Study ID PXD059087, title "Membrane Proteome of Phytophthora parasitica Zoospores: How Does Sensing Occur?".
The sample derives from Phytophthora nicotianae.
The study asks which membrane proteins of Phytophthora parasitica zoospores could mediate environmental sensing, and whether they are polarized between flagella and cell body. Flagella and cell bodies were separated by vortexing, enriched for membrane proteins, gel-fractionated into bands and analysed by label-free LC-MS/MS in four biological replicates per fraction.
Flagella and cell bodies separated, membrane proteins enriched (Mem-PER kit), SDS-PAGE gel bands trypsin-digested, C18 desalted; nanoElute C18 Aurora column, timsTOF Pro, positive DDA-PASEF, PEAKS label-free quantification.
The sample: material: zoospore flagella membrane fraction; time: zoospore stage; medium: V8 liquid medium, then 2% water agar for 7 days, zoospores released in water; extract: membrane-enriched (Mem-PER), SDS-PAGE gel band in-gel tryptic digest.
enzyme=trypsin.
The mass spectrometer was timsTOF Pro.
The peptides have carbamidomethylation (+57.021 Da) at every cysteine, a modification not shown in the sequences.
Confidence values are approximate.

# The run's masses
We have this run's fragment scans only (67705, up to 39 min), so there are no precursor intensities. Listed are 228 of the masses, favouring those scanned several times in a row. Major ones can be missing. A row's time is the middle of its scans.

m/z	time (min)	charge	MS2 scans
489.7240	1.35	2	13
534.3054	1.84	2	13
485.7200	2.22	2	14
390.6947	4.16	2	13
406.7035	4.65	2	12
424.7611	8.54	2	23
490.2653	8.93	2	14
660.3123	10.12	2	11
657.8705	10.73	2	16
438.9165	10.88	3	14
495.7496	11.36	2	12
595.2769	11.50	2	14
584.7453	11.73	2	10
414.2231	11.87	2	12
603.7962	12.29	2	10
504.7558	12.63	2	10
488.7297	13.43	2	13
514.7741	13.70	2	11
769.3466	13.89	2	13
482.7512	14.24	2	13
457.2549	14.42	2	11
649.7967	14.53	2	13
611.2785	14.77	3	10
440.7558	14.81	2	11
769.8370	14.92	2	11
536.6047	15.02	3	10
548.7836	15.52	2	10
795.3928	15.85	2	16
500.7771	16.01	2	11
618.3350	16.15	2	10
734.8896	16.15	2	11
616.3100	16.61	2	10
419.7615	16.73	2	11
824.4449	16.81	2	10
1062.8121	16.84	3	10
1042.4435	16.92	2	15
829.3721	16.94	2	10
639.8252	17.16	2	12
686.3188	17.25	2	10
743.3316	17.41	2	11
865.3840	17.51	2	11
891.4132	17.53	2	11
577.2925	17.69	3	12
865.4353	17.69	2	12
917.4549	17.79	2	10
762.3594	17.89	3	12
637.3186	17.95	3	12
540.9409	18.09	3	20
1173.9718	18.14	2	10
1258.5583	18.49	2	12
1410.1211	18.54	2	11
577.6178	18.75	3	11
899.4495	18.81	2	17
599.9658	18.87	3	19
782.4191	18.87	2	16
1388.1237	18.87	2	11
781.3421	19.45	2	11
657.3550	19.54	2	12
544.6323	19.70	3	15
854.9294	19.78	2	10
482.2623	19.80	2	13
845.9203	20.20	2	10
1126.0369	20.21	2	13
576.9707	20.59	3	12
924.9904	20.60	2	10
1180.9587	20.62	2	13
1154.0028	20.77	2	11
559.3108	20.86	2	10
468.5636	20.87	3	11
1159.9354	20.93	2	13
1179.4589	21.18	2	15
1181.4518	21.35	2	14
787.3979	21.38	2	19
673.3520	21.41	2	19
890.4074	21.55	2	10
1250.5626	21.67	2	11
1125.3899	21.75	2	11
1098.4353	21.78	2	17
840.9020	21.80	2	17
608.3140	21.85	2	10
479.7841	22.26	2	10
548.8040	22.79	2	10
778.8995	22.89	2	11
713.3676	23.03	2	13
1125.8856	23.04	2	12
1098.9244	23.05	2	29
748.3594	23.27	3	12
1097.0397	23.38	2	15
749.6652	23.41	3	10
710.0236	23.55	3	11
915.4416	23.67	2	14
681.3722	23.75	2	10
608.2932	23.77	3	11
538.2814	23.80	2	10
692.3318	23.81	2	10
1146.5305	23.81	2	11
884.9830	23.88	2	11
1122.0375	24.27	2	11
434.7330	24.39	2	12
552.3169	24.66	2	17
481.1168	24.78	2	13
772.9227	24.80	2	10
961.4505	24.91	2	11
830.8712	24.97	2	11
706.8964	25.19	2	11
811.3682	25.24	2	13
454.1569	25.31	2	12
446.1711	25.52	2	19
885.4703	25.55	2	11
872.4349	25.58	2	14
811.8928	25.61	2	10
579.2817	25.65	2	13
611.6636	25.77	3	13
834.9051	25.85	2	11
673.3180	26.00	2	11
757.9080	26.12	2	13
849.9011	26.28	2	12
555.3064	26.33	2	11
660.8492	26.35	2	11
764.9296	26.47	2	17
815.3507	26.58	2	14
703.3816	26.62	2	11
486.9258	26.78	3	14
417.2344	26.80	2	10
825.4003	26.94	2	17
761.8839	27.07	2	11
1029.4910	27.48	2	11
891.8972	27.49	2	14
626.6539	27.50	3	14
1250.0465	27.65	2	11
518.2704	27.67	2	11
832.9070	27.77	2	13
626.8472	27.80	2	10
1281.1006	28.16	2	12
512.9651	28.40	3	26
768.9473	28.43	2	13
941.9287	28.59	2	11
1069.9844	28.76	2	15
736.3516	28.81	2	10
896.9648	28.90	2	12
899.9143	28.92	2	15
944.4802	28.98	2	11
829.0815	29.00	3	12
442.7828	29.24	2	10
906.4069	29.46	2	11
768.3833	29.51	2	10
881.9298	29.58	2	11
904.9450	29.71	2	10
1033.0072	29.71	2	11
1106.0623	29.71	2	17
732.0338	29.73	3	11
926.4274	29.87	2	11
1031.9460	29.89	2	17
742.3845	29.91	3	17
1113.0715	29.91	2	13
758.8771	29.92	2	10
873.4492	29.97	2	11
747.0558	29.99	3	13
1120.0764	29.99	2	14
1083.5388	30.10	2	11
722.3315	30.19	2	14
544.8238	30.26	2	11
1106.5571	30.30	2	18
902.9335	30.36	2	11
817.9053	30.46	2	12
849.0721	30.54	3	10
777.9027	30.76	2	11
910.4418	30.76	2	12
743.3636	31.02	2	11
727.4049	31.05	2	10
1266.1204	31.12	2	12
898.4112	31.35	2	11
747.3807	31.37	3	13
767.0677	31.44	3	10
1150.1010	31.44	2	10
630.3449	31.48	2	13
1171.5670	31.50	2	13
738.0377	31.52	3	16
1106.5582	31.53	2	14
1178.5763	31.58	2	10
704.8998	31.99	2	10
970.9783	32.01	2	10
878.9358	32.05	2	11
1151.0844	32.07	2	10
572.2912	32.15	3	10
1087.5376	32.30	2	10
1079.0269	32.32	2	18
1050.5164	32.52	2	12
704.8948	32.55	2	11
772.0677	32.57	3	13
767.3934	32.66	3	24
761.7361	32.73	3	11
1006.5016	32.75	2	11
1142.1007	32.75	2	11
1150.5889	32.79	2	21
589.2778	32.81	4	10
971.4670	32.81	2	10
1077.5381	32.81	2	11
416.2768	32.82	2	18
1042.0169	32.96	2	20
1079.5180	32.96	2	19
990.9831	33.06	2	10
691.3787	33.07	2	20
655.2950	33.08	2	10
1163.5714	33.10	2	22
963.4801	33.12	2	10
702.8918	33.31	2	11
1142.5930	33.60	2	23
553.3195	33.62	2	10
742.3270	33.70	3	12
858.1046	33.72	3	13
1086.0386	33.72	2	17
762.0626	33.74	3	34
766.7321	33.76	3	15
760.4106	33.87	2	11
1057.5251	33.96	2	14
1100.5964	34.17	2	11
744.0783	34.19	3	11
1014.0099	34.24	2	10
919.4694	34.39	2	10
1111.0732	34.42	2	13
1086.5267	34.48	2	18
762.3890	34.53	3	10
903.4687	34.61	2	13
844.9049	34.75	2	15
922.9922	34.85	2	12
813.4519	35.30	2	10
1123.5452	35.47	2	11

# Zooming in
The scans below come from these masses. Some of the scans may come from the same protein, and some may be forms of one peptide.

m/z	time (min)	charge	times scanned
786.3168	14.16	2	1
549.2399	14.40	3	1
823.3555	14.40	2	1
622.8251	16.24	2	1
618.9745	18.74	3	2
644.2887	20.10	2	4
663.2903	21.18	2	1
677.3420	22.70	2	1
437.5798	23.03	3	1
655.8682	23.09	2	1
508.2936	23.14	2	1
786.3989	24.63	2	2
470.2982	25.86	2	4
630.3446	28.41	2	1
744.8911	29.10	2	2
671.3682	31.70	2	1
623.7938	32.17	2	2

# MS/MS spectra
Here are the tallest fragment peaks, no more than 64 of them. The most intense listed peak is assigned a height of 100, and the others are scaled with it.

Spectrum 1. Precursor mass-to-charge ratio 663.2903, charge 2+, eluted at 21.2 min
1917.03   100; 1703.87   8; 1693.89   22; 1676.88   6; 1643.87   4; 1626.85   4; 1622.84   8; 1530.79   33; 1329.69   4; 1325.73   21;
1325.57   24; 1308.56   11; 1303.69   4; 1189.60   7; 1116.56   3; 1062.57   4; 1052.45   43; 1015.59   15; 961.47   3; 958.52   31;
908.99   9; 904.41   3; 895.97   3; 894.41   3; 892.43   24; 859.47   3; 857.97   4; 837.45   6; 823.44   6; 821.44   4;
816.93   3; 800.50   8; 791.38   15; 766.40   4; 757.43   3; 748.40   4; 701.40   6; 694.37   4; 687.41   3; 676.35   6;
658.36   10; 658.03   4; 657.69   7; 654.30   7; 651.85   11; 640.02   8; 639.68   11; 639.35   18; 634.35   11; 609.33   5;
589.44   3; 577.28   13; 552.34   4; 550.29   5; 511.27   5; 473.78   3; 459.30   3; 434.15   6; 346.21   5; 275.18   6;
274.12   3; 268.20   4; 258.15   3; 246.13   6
Peak annotations: 676.35 [y5], 791.38 [y6 +D], 892.43 [y7 +T], 1052.45 [y8 +C], 274.12 [b2 +CL], 434.15 [b3 +C], 246.13 [a2], 1325.57 [prec]
Peptide: CLCTDVECLR [high, 99%]
Source protein: Vacuolar-sorting receptor 1 (AM587_10015317, A0A0W8C7W3)

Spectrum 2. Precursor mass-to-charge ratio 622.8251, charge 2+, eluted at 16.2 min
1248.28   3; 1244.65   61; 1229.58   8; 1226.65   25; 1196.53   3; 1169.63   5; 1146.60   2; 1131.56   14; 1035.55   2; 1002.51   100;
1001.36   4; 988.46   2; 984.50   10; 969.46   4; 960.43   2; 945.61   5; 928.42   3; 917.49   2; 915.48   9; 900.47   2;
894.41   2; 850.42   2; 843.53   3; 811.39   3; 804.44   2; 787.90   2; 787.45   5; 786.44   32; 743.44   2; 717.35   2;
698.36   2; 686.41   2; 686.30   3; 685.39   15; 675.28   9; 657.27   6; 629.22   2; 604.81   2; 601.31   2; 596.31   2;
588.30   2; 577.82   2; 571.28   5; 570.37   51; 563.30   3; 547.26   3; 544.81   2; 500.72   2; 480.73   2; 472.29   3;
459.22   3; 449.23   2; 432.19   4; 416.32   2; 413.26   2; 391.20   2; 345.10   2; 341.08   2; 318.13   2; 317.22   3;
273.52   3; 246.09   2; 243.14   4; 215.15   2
Peak annotations: 317.22 [y3 +GLK], 570.37 [y6 +PGV], 685.39 [y7 +D], 786.44 [y8 +T], 915.48 [y9 +E], 1002.51 [y10 +S], 1131.56 [y11 +E], 243.14 [b2 +LE], 675.28 [b6], 928.42 [b9 +PGV], 984.50 [y10-H2O], 657.27 [b6-H2O], 318.13 [internal SET]
Peptide: LESETDPGVGLK [high, 99%]
Source protein: Vacuolar-sorting receptor 1 (AM587_10015317, A0A0W8C7W3)

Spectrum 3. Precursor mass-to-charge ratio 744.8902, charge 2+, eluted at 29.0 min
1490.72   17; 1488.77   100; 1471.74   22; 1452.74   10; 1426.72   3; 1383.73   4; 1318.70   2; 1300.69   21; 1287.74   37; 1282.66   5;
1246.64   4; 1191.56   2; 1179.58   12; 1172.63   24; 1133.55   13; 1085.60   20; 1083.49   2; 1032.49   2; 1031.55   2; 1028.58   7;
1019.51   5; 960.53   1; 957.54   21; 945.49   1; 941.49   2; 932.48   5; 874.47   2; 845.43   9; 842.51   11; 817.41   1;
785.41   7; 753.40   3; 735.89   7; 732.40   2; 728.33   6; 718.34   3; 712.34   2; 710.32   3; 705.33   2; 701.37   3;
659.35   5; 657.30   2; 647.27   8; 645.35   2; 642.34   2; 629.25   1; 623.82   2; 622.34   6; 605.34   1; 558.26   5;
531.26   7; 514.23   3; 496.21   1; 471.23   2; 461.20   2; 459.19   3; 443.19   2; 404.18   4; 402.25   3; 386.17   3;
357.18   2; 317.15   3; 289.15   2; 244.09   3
Peak annotations: 402.25 [y3 +NLR], 842.51 [y7], 957.54 [y8 +D], 1028.58 [y9 +A], 1085.60 [y10 +G], 1172.63 [y11 +S], 622.34 [y12²⁺ +A], 1300.69 [y13 +G], 701.37 [y14²⁺ +T], 317.15 [b4], 404.18 [b5 +S], 461.20 [b6 +G], 647.27 [b8 +AD], 642.34 [y13-NH3²⁺], 1383.73 [y14-H2O], 386.17 [b5-H2O], 443.19 [b6-H2O], 514.23 [b7-H2O], 629.25 [b8-H2O], 728.33 [b9-H2O], 289.15 [a4], 735.89 [prec-H2O²⁺], 1488.77 [prec], 244.09 [internal GAD], 357.18 [internal LEN]
Peptide: STGASGADVVLENLR [high, 99%]
Source protein: Vacuolar-sorting receptor 1 (AM587_10015317, A0A0W8C7W3)

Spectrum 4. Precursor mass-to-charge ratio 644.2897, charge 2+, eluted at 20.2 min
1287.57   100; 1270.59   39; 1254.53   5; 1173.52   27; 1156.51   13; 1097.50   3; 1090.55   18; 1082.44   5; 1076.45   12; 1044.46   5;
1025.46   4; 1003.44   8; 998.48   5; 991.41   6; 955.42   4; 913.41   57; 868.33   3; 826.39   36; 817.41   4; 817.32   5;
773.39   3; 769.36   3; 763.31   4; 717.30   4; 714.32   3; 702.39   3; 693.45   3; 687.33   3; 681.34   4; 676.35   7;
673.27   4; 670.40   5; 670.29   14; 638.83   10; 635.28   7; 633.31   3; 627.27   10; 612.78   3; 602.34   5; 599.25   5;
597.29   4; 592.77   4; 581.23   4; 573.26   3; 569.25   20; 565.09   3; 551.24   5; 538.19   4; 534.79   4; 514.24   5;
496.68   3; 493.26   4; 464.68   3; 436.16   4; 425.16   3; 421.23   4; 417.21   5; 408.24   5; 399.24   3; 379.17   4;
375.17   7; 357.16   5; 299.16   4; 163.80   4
Peak annotations: 569.25 [y4], 670.29 [y5 +T], 769.36 [y6 +V], 826.39 [y7 +G], 913.41 [y8 +S], 1173.52 [y10 +PY], 375.17 [b3 +NPY], 1156.51 [y10-NH3], 357.16 [b3-H2O], 817.32 [b8-NH3], 635.28 [prec-H2O²⁺], 1287.57 [prec]
Peptide: NPYSGVTDCFK [high, 99%]
Source protein: Mitochondrial 2-oxoglutarate/malate carrier protein (AM587_10006190, W2P8J1)

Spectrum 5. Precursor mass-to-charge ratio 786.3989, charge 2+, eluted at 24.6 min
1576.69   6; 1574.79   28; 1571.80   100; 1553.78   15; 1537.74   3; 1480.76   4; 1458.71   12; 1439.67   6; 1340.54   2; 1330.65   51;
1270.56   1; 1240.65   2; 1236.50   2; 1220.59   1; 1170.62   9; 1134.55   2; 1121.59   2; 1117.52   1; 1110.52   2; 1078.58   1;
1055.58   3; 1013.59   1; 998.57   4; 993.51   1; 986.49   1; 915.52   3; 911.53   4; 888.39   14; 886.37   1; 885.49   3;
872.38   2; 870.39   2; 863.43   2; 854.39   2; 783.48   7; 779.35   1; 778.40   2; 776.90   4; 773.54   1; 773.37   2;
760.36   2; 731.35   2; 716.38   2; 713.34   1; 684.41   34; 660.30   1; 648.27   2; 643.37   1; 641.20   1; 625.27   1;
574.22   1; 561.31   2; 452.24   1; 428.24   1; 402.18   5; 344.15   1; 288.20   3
Peak annotations: -
Peptide: unknown

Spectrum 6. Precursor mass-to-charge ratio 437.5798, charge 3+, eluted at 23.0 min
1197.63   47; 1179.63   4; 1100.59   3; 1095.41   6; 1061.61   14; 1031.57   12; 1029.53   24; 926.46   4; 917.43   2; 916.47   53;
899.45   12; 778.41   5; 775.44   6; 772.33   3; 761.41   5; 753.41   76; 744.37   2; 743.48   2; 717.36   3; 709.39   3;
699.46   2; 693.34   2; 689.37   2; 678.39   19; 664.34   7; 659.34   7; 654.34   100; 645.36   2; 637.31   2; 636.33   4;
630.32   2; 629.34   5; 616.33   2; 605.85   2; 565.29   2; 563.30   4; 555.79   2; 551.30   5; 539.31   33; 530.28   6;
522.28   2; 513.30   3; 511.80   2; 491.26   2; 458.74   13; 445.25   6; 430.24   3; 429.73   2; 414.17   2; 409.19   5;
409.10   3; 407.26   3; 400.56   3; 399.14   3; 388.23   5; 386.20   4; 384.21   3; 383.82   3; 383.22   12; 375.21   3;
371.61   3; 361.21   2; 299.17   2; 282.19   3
Peak annotations: 383.22 [y3 +HAR], 539.31 [y5 +GV], 654.34 [y6 +D], 753.41 [y7 +V], 916.47 [y8 +Y], 458.74 [y8²⁺], 1029.53 [y9 +L], 1100.59 [y10 +A], 1197.63 [y11 +P], 522.28 [y5-NH3], 636.33 [y6-H2O], 637.31 [y6-NH3], 899.45 [y8-NH3], 1179.63 [y11-H2O], 445.25 [internal PALY], 659.34 [internal PALYVD]
Peptide: LPALYVDGVHAR [high, 99%]
Source protein: Vacuolar-sorting receptor 1 (AM587_10015317, A0A0W8C7W3)

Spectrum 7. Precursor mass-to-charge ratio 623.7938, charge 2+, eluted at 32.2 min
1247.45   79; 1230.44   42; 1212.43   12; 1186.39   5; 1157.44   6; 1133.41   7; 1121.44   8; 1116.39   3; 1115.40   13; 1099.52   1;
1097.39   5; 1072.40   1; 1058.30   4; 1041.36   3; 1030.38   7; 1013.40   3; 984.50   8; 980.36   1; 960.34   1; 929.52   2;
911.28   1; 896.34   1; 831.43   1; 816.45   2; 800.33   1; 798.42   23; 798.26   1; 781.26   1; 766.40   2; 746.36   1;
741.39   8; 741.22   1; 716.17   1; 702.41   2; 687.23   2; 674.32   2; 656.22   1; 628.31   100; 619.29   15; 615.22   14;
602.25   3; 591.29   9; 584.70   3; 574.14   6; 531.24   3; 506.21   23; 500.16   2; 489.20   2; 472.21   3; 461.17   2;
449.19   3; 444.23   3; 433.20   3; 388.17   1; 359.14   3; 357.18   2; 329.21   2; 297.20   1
Peak annotations: 444.23 [y4], 628.31 [y6 +PS], 741.39 [y7 +I], 798.42 [y8 +G], 984.50 [y9 +W], 1099.52 [y10 +D], 449.19 [b3 +FDW], 506.21 [b4 +G], 619.29 [b5 +I], 591.29 [a5], 359.14 [internal DWG]
Peptide: FDWGIPSPDGR [high, 99%]
Source protein: Vacuolar-sorting receptor 1 (AM587_10015317, A0A0W8C7W3)

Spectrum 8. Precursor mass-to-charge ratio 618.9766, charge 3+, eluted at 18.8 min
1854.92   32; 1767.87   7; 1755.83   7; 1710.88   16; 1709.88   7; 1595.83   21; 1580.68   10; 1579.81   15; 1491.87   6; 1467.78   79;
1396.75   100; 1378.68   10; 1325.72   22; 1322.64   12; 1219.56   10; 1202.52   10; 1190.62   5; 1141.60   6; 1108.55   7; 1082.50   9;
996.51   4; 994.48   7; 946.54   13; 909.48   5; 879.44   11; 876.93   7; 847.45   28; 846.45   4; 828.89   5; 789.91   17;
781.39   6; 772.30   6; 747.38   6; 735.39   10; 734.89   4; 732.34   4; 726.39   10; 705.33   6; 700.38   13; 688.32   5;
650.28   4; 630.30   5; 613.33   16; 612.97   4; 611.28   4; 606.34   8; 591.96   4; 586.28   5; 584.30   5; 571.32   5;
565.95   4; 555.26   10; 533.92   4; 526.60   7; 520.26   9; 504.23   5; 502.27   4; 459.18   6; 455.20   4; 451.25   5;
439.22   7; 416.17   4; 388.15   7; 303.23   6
Peak annotations: 520.26 [y4], 847.45 [y7 +TLL], 946.54 [y8 +V], 606.34 [y11²⁺ +AGH], 1325.72 [y12 +N], 1396.75 [y13 +A], 1467.78 [y14 +A], 1595.83 [y15 +Q], 1710.88 [y16 +D], 1767.87 [y17 +G], 388.15 [b4], 459.18 [b5 +A], 455.20 [b10²⁺], 555.26 [b12²⁺ +VT], 789.91 [y15-NH3²⁺], 612.97 [prec-H2O³⁺], 1854.92 [prec]
Peptide: SGDQAANAGHVTLLNQMK [high, 99%]
Source protein: Vacuolar-sorting receptor 1 (AM587_10015317, A0A0W8C7W3)

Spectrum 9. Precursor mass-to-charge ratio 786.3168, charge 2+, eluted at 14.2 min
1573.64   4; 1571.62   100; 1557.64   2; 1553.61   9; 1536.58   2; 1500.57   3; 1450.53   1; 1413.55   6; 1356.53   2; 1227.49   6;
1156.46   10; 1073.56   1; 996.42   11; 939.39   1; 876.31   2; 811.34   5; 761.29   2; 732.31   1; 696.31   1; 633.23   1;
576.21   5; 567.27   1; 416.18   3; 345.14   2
Peak annotations: 567.27 [y4], 696.31 [y5 +E], 811.34 [y6 +D], 939.39 [y7 +Q], 996.42 [y8 +G], 1156.46 [y9 +C], 1227.49 [y10 +A], 1356.53 [y11 +E], 1413.55 [y12 +G], 1500.57 [y13 +S], 345.14 [b4], 416.18 [b5 +A], 576.21 [b6 +C], 633.23 [b7 +G], 761.29 [b8 +Q], 876.31 [b9 +D], 1571.62 [prec]
Peptide: ASGEACGQDENMFR [high, 99%]
Source protein: Vacuolar-sorting receptor 1 (AM587_10015317, A0A0W8C7W3)

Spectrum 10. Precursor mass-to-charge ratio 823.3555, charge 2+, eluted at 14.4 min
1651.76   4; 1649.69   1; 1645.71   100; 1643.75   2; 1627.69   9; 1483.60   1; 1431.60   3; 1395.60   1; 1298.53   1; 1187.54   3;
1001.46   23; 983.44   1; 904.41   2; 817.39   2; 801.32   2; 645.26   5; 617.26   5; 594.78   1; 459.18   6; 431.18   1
Peak annotations: 904.41 [y8], 1001.46 [y9 +P], 1187.54 [y10 +W], 1431.60 [y12 +DE], 459.18 [b4], 645.26 [b5 +W], 983.44 [y9-H2O], 617.26 [a5], 1645.71 [prec]
Peptide: DVDEWPSTESDHTK [fairly high, 90%]
Source protein: Vacuolar-sorting receptor 1 (AM587_10015317, A0A0W8C7W3)

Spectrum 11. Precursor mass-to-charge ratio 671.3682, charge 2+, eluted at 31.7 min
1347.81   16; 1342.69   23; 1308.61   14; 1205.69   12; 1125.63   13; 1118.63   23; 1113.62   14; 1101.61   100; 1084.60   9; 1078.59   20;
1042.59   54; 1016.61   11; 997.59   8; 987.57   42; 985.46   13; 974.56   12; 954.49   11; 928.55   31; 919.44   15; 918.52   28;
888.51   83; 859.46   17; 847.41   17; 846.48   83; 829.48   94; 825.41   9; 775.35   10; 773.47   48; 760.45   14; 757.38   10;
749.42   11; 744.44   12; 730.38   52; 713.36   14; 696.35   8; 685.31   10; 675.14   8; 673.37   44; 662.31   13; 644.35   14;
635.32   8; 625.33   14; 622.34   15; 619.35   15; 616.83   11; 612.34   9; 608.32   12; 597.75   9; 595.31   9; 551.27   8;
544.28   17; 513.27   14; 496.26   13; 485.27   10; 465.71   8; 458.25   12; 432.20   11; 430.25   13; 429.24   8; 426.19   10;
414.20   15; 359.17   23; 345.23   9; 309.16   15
Peak annotations: 829.48 [y7], 928.55 [y8 +V], 1042.59 [y9 +N], 1113.62 [y10 +A], 414.20 [b4], 513.27 [b5 +V], 612.34 [b6 +V], 595.31 [b6-NH3], 485.27 [a5]
Peptide: DLANVVQNVEIK [medium, 70%]
Source protein: Vacuolar-sorting receptor 1 (AM587_10015317, A0A0W8C7W3), if the peptide is right

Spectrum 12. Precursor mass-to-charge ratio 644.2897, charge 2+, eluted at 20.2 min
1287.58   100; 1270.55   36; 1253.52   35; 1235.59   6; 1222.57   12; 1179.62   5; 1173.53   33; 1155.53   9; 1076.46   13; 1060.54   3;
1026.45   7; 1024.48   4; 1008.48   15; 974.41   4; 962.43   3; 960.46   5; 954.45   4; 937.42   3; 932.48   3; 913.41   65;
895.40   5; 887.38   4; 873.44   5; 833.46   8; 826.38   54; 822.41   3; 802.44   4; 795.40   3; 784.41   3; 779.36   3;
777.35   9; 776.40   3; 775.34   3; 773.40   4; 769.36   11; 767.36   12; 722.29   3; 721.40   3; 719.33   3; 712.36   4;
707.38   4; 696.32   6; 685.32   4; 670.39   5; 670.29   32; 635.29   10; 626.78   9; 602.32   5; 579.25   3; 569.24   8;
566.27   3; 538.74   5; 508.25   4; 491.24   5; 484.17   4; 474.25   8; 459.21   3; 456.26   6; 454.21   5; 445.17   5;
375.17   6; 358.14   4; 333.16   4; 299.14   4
Same precursor as scan 4 and at about the same time. The peaks in common include that scan's y4, y5, y6, y7, y8 and y10.
Peak annotations: 454.21 [y3 +CFK], 569.24 [y4 +D], 670.29 [y5 +T], 769.36 [y6 +V], 826.38 [y7 +G], 913.41 [y8 +S], 1076.46 [y9 +Y], 538.74 [y9²⁺], 1173.53 [y10 +P], 719.33 [b7], 895.40 [y8-H2O], 1155.53 [y10-H2O], 358.14 [b3-NH3], 445.17 [b4-NH3], 635.29 [prec-H2O²⁺]
Peptide: NPYSGVTDCFK [high, 99%]
Source protein: Mitochondrial 2-oxoglutarate/malate carrier protein (AM587_10006190, W2P8J1)

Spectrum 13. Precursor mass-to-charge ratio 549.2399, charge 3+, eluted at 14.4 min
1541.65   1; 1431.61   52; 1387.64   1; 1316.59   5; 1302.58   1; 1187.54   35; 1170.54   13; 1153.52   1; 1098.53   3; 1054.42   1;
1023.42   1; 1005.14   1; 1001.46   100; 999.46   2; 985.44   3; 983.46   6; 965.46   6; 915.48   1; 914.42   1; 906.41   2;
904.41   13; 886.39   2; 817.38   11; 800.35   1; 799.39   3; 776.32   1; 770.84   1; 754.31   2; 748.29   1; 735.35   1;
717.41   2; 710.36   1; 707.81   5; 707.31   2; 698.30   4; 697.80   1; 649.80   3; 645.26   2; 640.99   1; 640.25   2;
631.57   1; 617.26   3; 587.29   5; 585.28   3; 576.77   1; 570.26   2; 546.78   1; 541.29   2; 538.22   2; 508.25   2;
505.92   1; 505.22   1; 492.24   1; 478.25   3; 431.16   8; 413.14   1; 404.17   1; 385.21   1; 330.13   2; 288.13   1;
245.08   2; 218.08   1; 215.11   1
The same neutral mass as scan 10, at another charge and at about the same time. Shared peaks include that scan's b5, y8, y9, y10 and y12.
Peak annotations: 587.29 [y5], 817.38 [y7 +TE], 904.41 [y8 +S], 1001.46 [y9 +P], 1187.54 [y10 +W], 1316.59 [y11 +E], 1431.61 [y12 +D], 215.11 [b2 +DV], 330.13 [b3 +D], 645.26 [b5 +EW], 570.26 [y5-NH3], 698.30 [y6-H2O], 800.35 [y7-NH3], 886.39 [y8-H2O], 983.46 [y9-H2O], 492.24 [y9-H2O²⁺], 1170.54 [y10-NH3], 585.28 [y10-H2O²⁺], 649.80 [y11-H2O²⁺], 707.31 [y12-H2O²⁺], 245.08 [internal DE], 431.16 [internal DEW]
Peptide: DVDEWPSTESDHTK [high, 99%]
Source protein: Vacuolar-sorting receptor 1 (AM587_10015317, A0A0W8C7W3)

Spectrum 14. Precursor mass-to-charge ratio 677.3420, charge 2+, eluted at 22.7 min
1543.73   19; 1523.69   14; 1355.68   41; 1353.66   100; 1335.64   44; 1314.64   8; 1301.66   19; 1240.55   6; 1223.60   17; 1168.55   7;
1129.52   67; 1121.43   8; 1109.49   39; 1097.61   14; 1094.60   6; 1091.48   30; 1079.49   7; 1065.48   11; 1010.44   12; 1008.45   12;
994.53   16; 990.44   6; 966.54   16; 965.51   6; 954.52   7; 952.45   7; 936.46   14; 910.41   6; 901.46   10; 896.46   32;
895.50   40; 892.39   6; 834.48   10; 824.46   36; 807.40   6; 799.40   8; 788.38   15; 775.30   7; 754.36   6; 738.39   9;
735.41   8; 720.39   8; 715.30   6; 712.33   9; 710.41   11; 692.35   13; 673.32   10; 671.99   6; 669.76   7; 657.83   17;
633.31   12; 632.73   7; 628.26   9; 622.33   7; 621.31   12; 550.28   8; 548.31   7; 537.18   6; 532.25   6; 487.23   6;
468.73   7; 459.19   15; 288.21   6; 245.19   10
Compared with scan 8, this peptide measures about 501.24 Da lighter. The peaks in common include scan 8's b5. Moved by the same mass: scan 8's y13 to 895.50 (y9 here), y14 to 966.54 (y10 here), y15 to 1094.60 (y11 here).
Peak annotations: 245.19 [y2 +LL], 710.41 [y7], 824.46 [y8 +N], 895.50 [y9 +A], 966.54 [y10 +A], 1094.60 [y11 +Q], 459.19 [b5], 715.30 [b8 +ANA], 1008.45 [b11 +GHV], 1109.49 [b12 +T], 990.44 [b11-H2O], 1091.48 [b12-H2O]
Peptide: SGDQAANAGHVTLL [high, 99%]
Source protein: Vacuolar-sorting receptor 1 (AM587_10015317, A0A0W8C7W3)

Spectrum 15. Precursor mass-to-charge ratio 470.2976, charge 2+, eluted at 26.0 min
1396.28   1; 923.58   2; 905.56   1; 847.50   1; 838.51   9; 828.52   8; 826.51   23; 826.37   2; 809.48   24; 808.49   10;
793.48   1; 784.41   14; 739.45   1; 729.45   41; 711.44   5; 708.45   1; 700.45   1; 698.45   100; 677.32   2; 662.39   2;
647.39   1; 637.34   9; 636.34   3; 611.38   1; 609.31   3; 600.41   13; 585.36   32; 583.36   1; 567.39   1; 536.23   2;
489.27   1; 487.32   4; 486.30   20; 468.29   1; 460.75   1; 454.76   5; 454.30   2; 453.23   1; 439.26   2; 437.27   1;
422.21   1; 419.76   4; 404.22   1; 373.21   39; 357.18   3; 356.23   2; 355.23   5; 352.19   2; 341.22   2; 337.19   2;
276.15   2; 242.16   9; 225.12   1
Peak annotations: 276.15 [y2 +EK], 373.21 [y3 +P], 486.30 [y4 +L], 585.36 [y5 +V], 698.45 [y6 +I], 826.51 [y7 +Q], 355.23 [b3 +LQI], 454.30 [b4 +V], 567.39 [b5 +L], 793.48 [b7 +PE], 341.22 [y6-NH3²⁺], 808.49 [y7-H2O], 809.48 [y7-NH3], 225.12 [b2-NH3], 437.27 [b4-NH3], 439.26 [internal VLPE]
Peptide: LQIVLPEK [high, 99%]
Source protein: Vacuolar-sorting receptor 1 (AM587_10015317, A0A0W8C7W3)

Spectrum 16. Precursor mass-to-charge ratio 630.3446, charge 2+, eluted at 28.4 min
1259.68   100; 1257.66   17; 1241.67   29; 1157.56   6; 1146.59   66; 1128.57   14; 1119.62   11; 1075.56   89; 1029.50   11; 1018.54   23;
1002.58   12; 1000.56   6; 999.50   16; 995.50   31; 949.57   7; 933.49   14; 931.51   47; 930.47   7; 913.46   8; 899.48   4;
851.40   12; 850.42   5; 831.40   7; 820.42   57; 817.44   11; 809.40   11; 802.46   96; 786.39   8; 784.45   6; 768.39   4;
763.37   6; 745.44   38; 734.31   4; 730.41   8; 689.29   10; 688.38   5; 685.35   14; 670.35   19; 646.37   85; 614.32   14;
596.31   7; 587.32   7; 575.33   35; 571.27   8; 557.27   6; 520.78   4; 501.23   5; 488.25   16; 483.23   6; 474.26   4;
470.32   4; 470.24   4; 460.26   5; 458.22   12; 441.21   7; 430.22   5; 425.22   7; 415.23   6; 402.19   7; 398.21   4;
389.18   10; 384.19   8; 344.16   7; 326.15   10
Peak annotations: 575.33 [y4], 646.37 [y5 +A], 745.44 [y6 +V], 802.46 [y7 +G], 931.51 [y8 +E], 1018.54 [y9 +S], 1075.56 [y10 +G], 1146.59 [y11 +A], 458.22 [b5], 614.32 [b7 +GV], 685.35 [b8 +A], 786.39 [b9 +T], 899.48 [b10 +L], 784.45 [y7-H2O], 1128.57 [y11-H2O], 596.31 [b7-H2O], 768.39 [b9-H2O], 1259.68 [prec]
Peptide: IAGSEGVATLWR [high, 99%]
Source protein: Mitochondrial 2-oxoglutarate/malate carrier protein (AM587_10006190, W2P8J1)

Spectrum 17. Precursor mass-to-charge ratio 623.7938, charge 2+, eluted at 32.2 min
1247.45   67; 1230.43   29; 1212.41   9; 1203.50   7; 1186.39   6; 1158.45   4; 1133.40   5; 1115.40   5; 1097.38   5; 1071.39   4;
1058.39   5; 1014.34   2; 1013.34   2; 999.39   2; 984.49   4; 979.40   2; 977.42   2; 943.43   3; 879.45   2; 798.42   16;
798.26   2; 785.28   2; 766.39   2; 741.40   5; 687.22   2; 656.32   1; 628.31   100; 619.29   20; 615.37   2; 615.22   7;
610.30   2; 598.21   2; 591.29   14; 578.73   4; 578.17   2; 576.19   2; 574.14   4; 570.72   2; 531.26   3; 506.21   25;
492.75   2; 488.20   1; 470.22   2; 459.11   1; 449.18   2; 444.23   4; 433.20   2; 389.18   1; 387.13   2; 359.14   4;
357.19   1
Same precursor as scan 7 and at about the same time. The peaks in common include scan 7's b3, b4, b5, y6, y7, y8 and y9.
Peak annotations: 531.26 [y5], 628.31 [y6 +P], 741.40 [y7 +I], 798.42 [y8 +G], 984.49 [y9 +W], 492.75 [y9²⁺], 449.18 [b3 +FDW], 506.21 [b4 +G], 619.29 [b5 +I], 610.30 [y6-H2O], 488.20 [b4-H2O], 591.29 [a5], 357.19 [internal WGI]
Peptide: FDWGIPSPDGR [high, 99%]
Source protein: Vacuolar-sorting receptor 1 (AM587_10015317, A0A0W8C7W3)

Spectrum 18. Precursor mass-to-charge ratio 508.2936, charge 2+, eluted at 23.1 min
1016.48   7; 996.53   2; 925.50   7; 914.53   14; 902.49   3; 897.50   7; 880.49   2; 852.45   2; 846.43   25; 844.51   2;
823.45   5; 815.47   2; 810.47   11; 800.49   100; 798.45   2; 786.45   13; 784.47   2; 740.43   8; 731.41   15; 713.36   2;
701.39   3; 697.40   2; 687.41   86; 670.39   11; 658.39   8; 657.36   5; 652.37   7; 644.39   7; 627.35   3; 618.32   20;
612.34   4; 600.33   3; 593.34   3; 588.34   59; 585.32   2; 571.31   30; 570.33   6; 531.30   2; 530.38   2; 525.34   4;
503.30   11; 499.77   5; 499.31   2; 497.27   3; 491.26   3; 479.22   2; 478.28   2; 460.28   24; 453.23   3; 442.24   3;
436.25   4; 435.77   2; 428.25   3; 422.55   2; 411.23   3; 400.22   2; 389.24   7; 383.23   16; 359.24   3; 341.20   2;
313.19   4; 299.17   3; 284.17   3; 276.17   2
Peak annotations: 389.24 [y3 +LEK], 460.28 [y4 +A], 588.34 [y5 +Q], 687.41 [y6 +V], 800.49 [y7 +L], 914.53 [y8 +N], 428.25 [b4], 627.35 [b6 +QA], 740.43 [b7 +L], 570.33 [y5-H2O], 571.31 [y5-NH3], 897.50 [y8-NH3], 411.23 [b4-NH3], 852.45 [b8-NH3], 299.17 [internal VQA]
Peptide: TNLVQALEK [high, 99%]
Source protein: Vacuolar-sorting receptor 1 (AM587_10015317, A0A0W8C7W3)

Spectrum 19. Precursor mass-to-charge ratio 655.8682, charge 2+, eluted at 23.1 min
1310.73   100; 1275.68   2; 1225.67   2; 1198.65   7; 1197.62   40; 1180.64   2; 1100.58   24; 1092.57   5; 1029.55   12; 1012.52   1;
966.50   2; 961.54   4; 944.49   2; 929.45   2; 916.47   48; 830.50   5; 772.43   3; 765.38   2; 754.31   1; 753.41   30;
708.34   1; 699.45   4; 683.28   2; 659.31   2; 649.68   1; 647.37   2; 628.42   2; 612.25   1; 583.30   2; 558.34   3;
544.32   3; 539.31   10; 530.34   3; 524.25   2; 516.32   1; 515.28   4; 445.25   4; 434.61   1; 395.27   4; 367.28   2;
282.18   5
The same neutral mass as scan 6, at another charge and at about the same time. Shared peaks include that scan's y5, y7, y8, y9, y10 and y11.
Peak annotations: 539.31 [y5], 753.41 [y7 +VD], 916.47 [y8 +Y], 1029.55 [y9 +L], 515.28 [y9²⁺], 1100.58 [y10 +A], 1197.62 [y11 +P], 282.18 [b3 +LPA], 395.27 [b4 +L], 772.43 [b7 +YVD], 1012.52 [y9-NH3], 1310.73 [prec], 445.25 [internal PALY], 544.32 [internal PALYV]
Peptide: LPALYVDGVHAR [high, 99%]
Source protein: Vacuolar-sorting receptor 1 (AM587_10015317, A0A0W8C7W3)

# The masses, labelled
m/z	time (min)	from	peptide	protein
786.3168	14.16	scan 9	ASGEACGQDENMFR	Vacuolar-sorting receptor 1 (A0A0W8C7W3)
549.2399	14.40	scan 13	DVDEWPSTESDHTK	Vacuolar-sorting receptor 1 (A0A0W8C7W3)
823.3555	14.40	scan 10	DVDEWPSTESDHTK	Vacuolar-sorting receptor 1 (A0A0W8C7W3)
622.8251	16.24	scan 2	LESETDPGVGLK	Vacuolar-sorting receptor 1 (A0A0W8C7W3)
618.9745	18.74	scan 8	SGDQAANAGHVTLLNQMK	Vacuolar-sorting receptor 1 (A0A0W8C7W3)
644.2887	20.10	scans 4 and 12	NPYSGVTDCFK	Mitochondrial 2-oxoglutarate/malate carrier protein (W2P8J1)
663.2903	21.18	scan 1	CLCTDVECLR	Vacuolar-sorting receptor 1 (A0A0W8C7W3)
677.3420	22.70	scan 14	SGDQAANAGHVTLL	Vacuolar-sorting receptor 1 (A0A0W8C7W3)
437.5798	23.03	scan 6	LPALYVDGVHAR	Vacuolar-sorting receptor 1 (A0A0W8C7W3)
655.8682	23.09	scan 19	LPALYVDGVHAR	Vacuolar-sorting receptor 1 (A0A0W8C7W3)
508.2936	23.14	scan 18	TNLVQALEK	Vacuolar-sorting receptor 1 (A0A0W8C7W3)
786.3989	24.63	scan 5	unassigned	-
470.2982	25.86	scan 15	LQIVLPEK	Vacuolar-sorting receptor 1 (A0A0W8C7W3)
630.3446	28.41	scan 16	IAGSEGVATLWR	Mitochondrial 2-oxoglutarate/malate carrier protein (W2P8J1)
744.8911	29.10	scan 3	STGASGADVVLENLR	Vacuolar-sorting receptor 1 (A0A0W8C7W3)
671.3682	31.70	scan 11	DLANVVQNVEIK (uncertain)	Vacuolar-sorting receptor 1 (A0A0W8C7W3), if the peptide is right
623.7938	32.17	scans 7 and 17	FDWGIPSPDGR	Vacuolar-sorting receptor 1 (A0A0W8C7W3)

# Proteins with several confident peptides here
- Scans 1, 2, 3, 6, 7, 8, 9, 10, 13, 14, 15, 17, 18 and 19: 11 peptides of Vacuolar-sorting receptor 1 (AM587_10015317, A0A0W8C7W3). These scans cover residues 522-530, 787-804, 879-900, 981-990, 1045-1055, 1136-1150, 1157-1168, 1175-1188 and 1240-1251 of its 1400 residues. Scan 11 may belong here too.
- Scans 4, 12 and 16: 2 peptides of Mitochondrial 2-oxoglutarate/malate carrier protein (AM587_10006190, W2P8J1). These scans cover residues 164-175 and 250-260 of its 306 residues.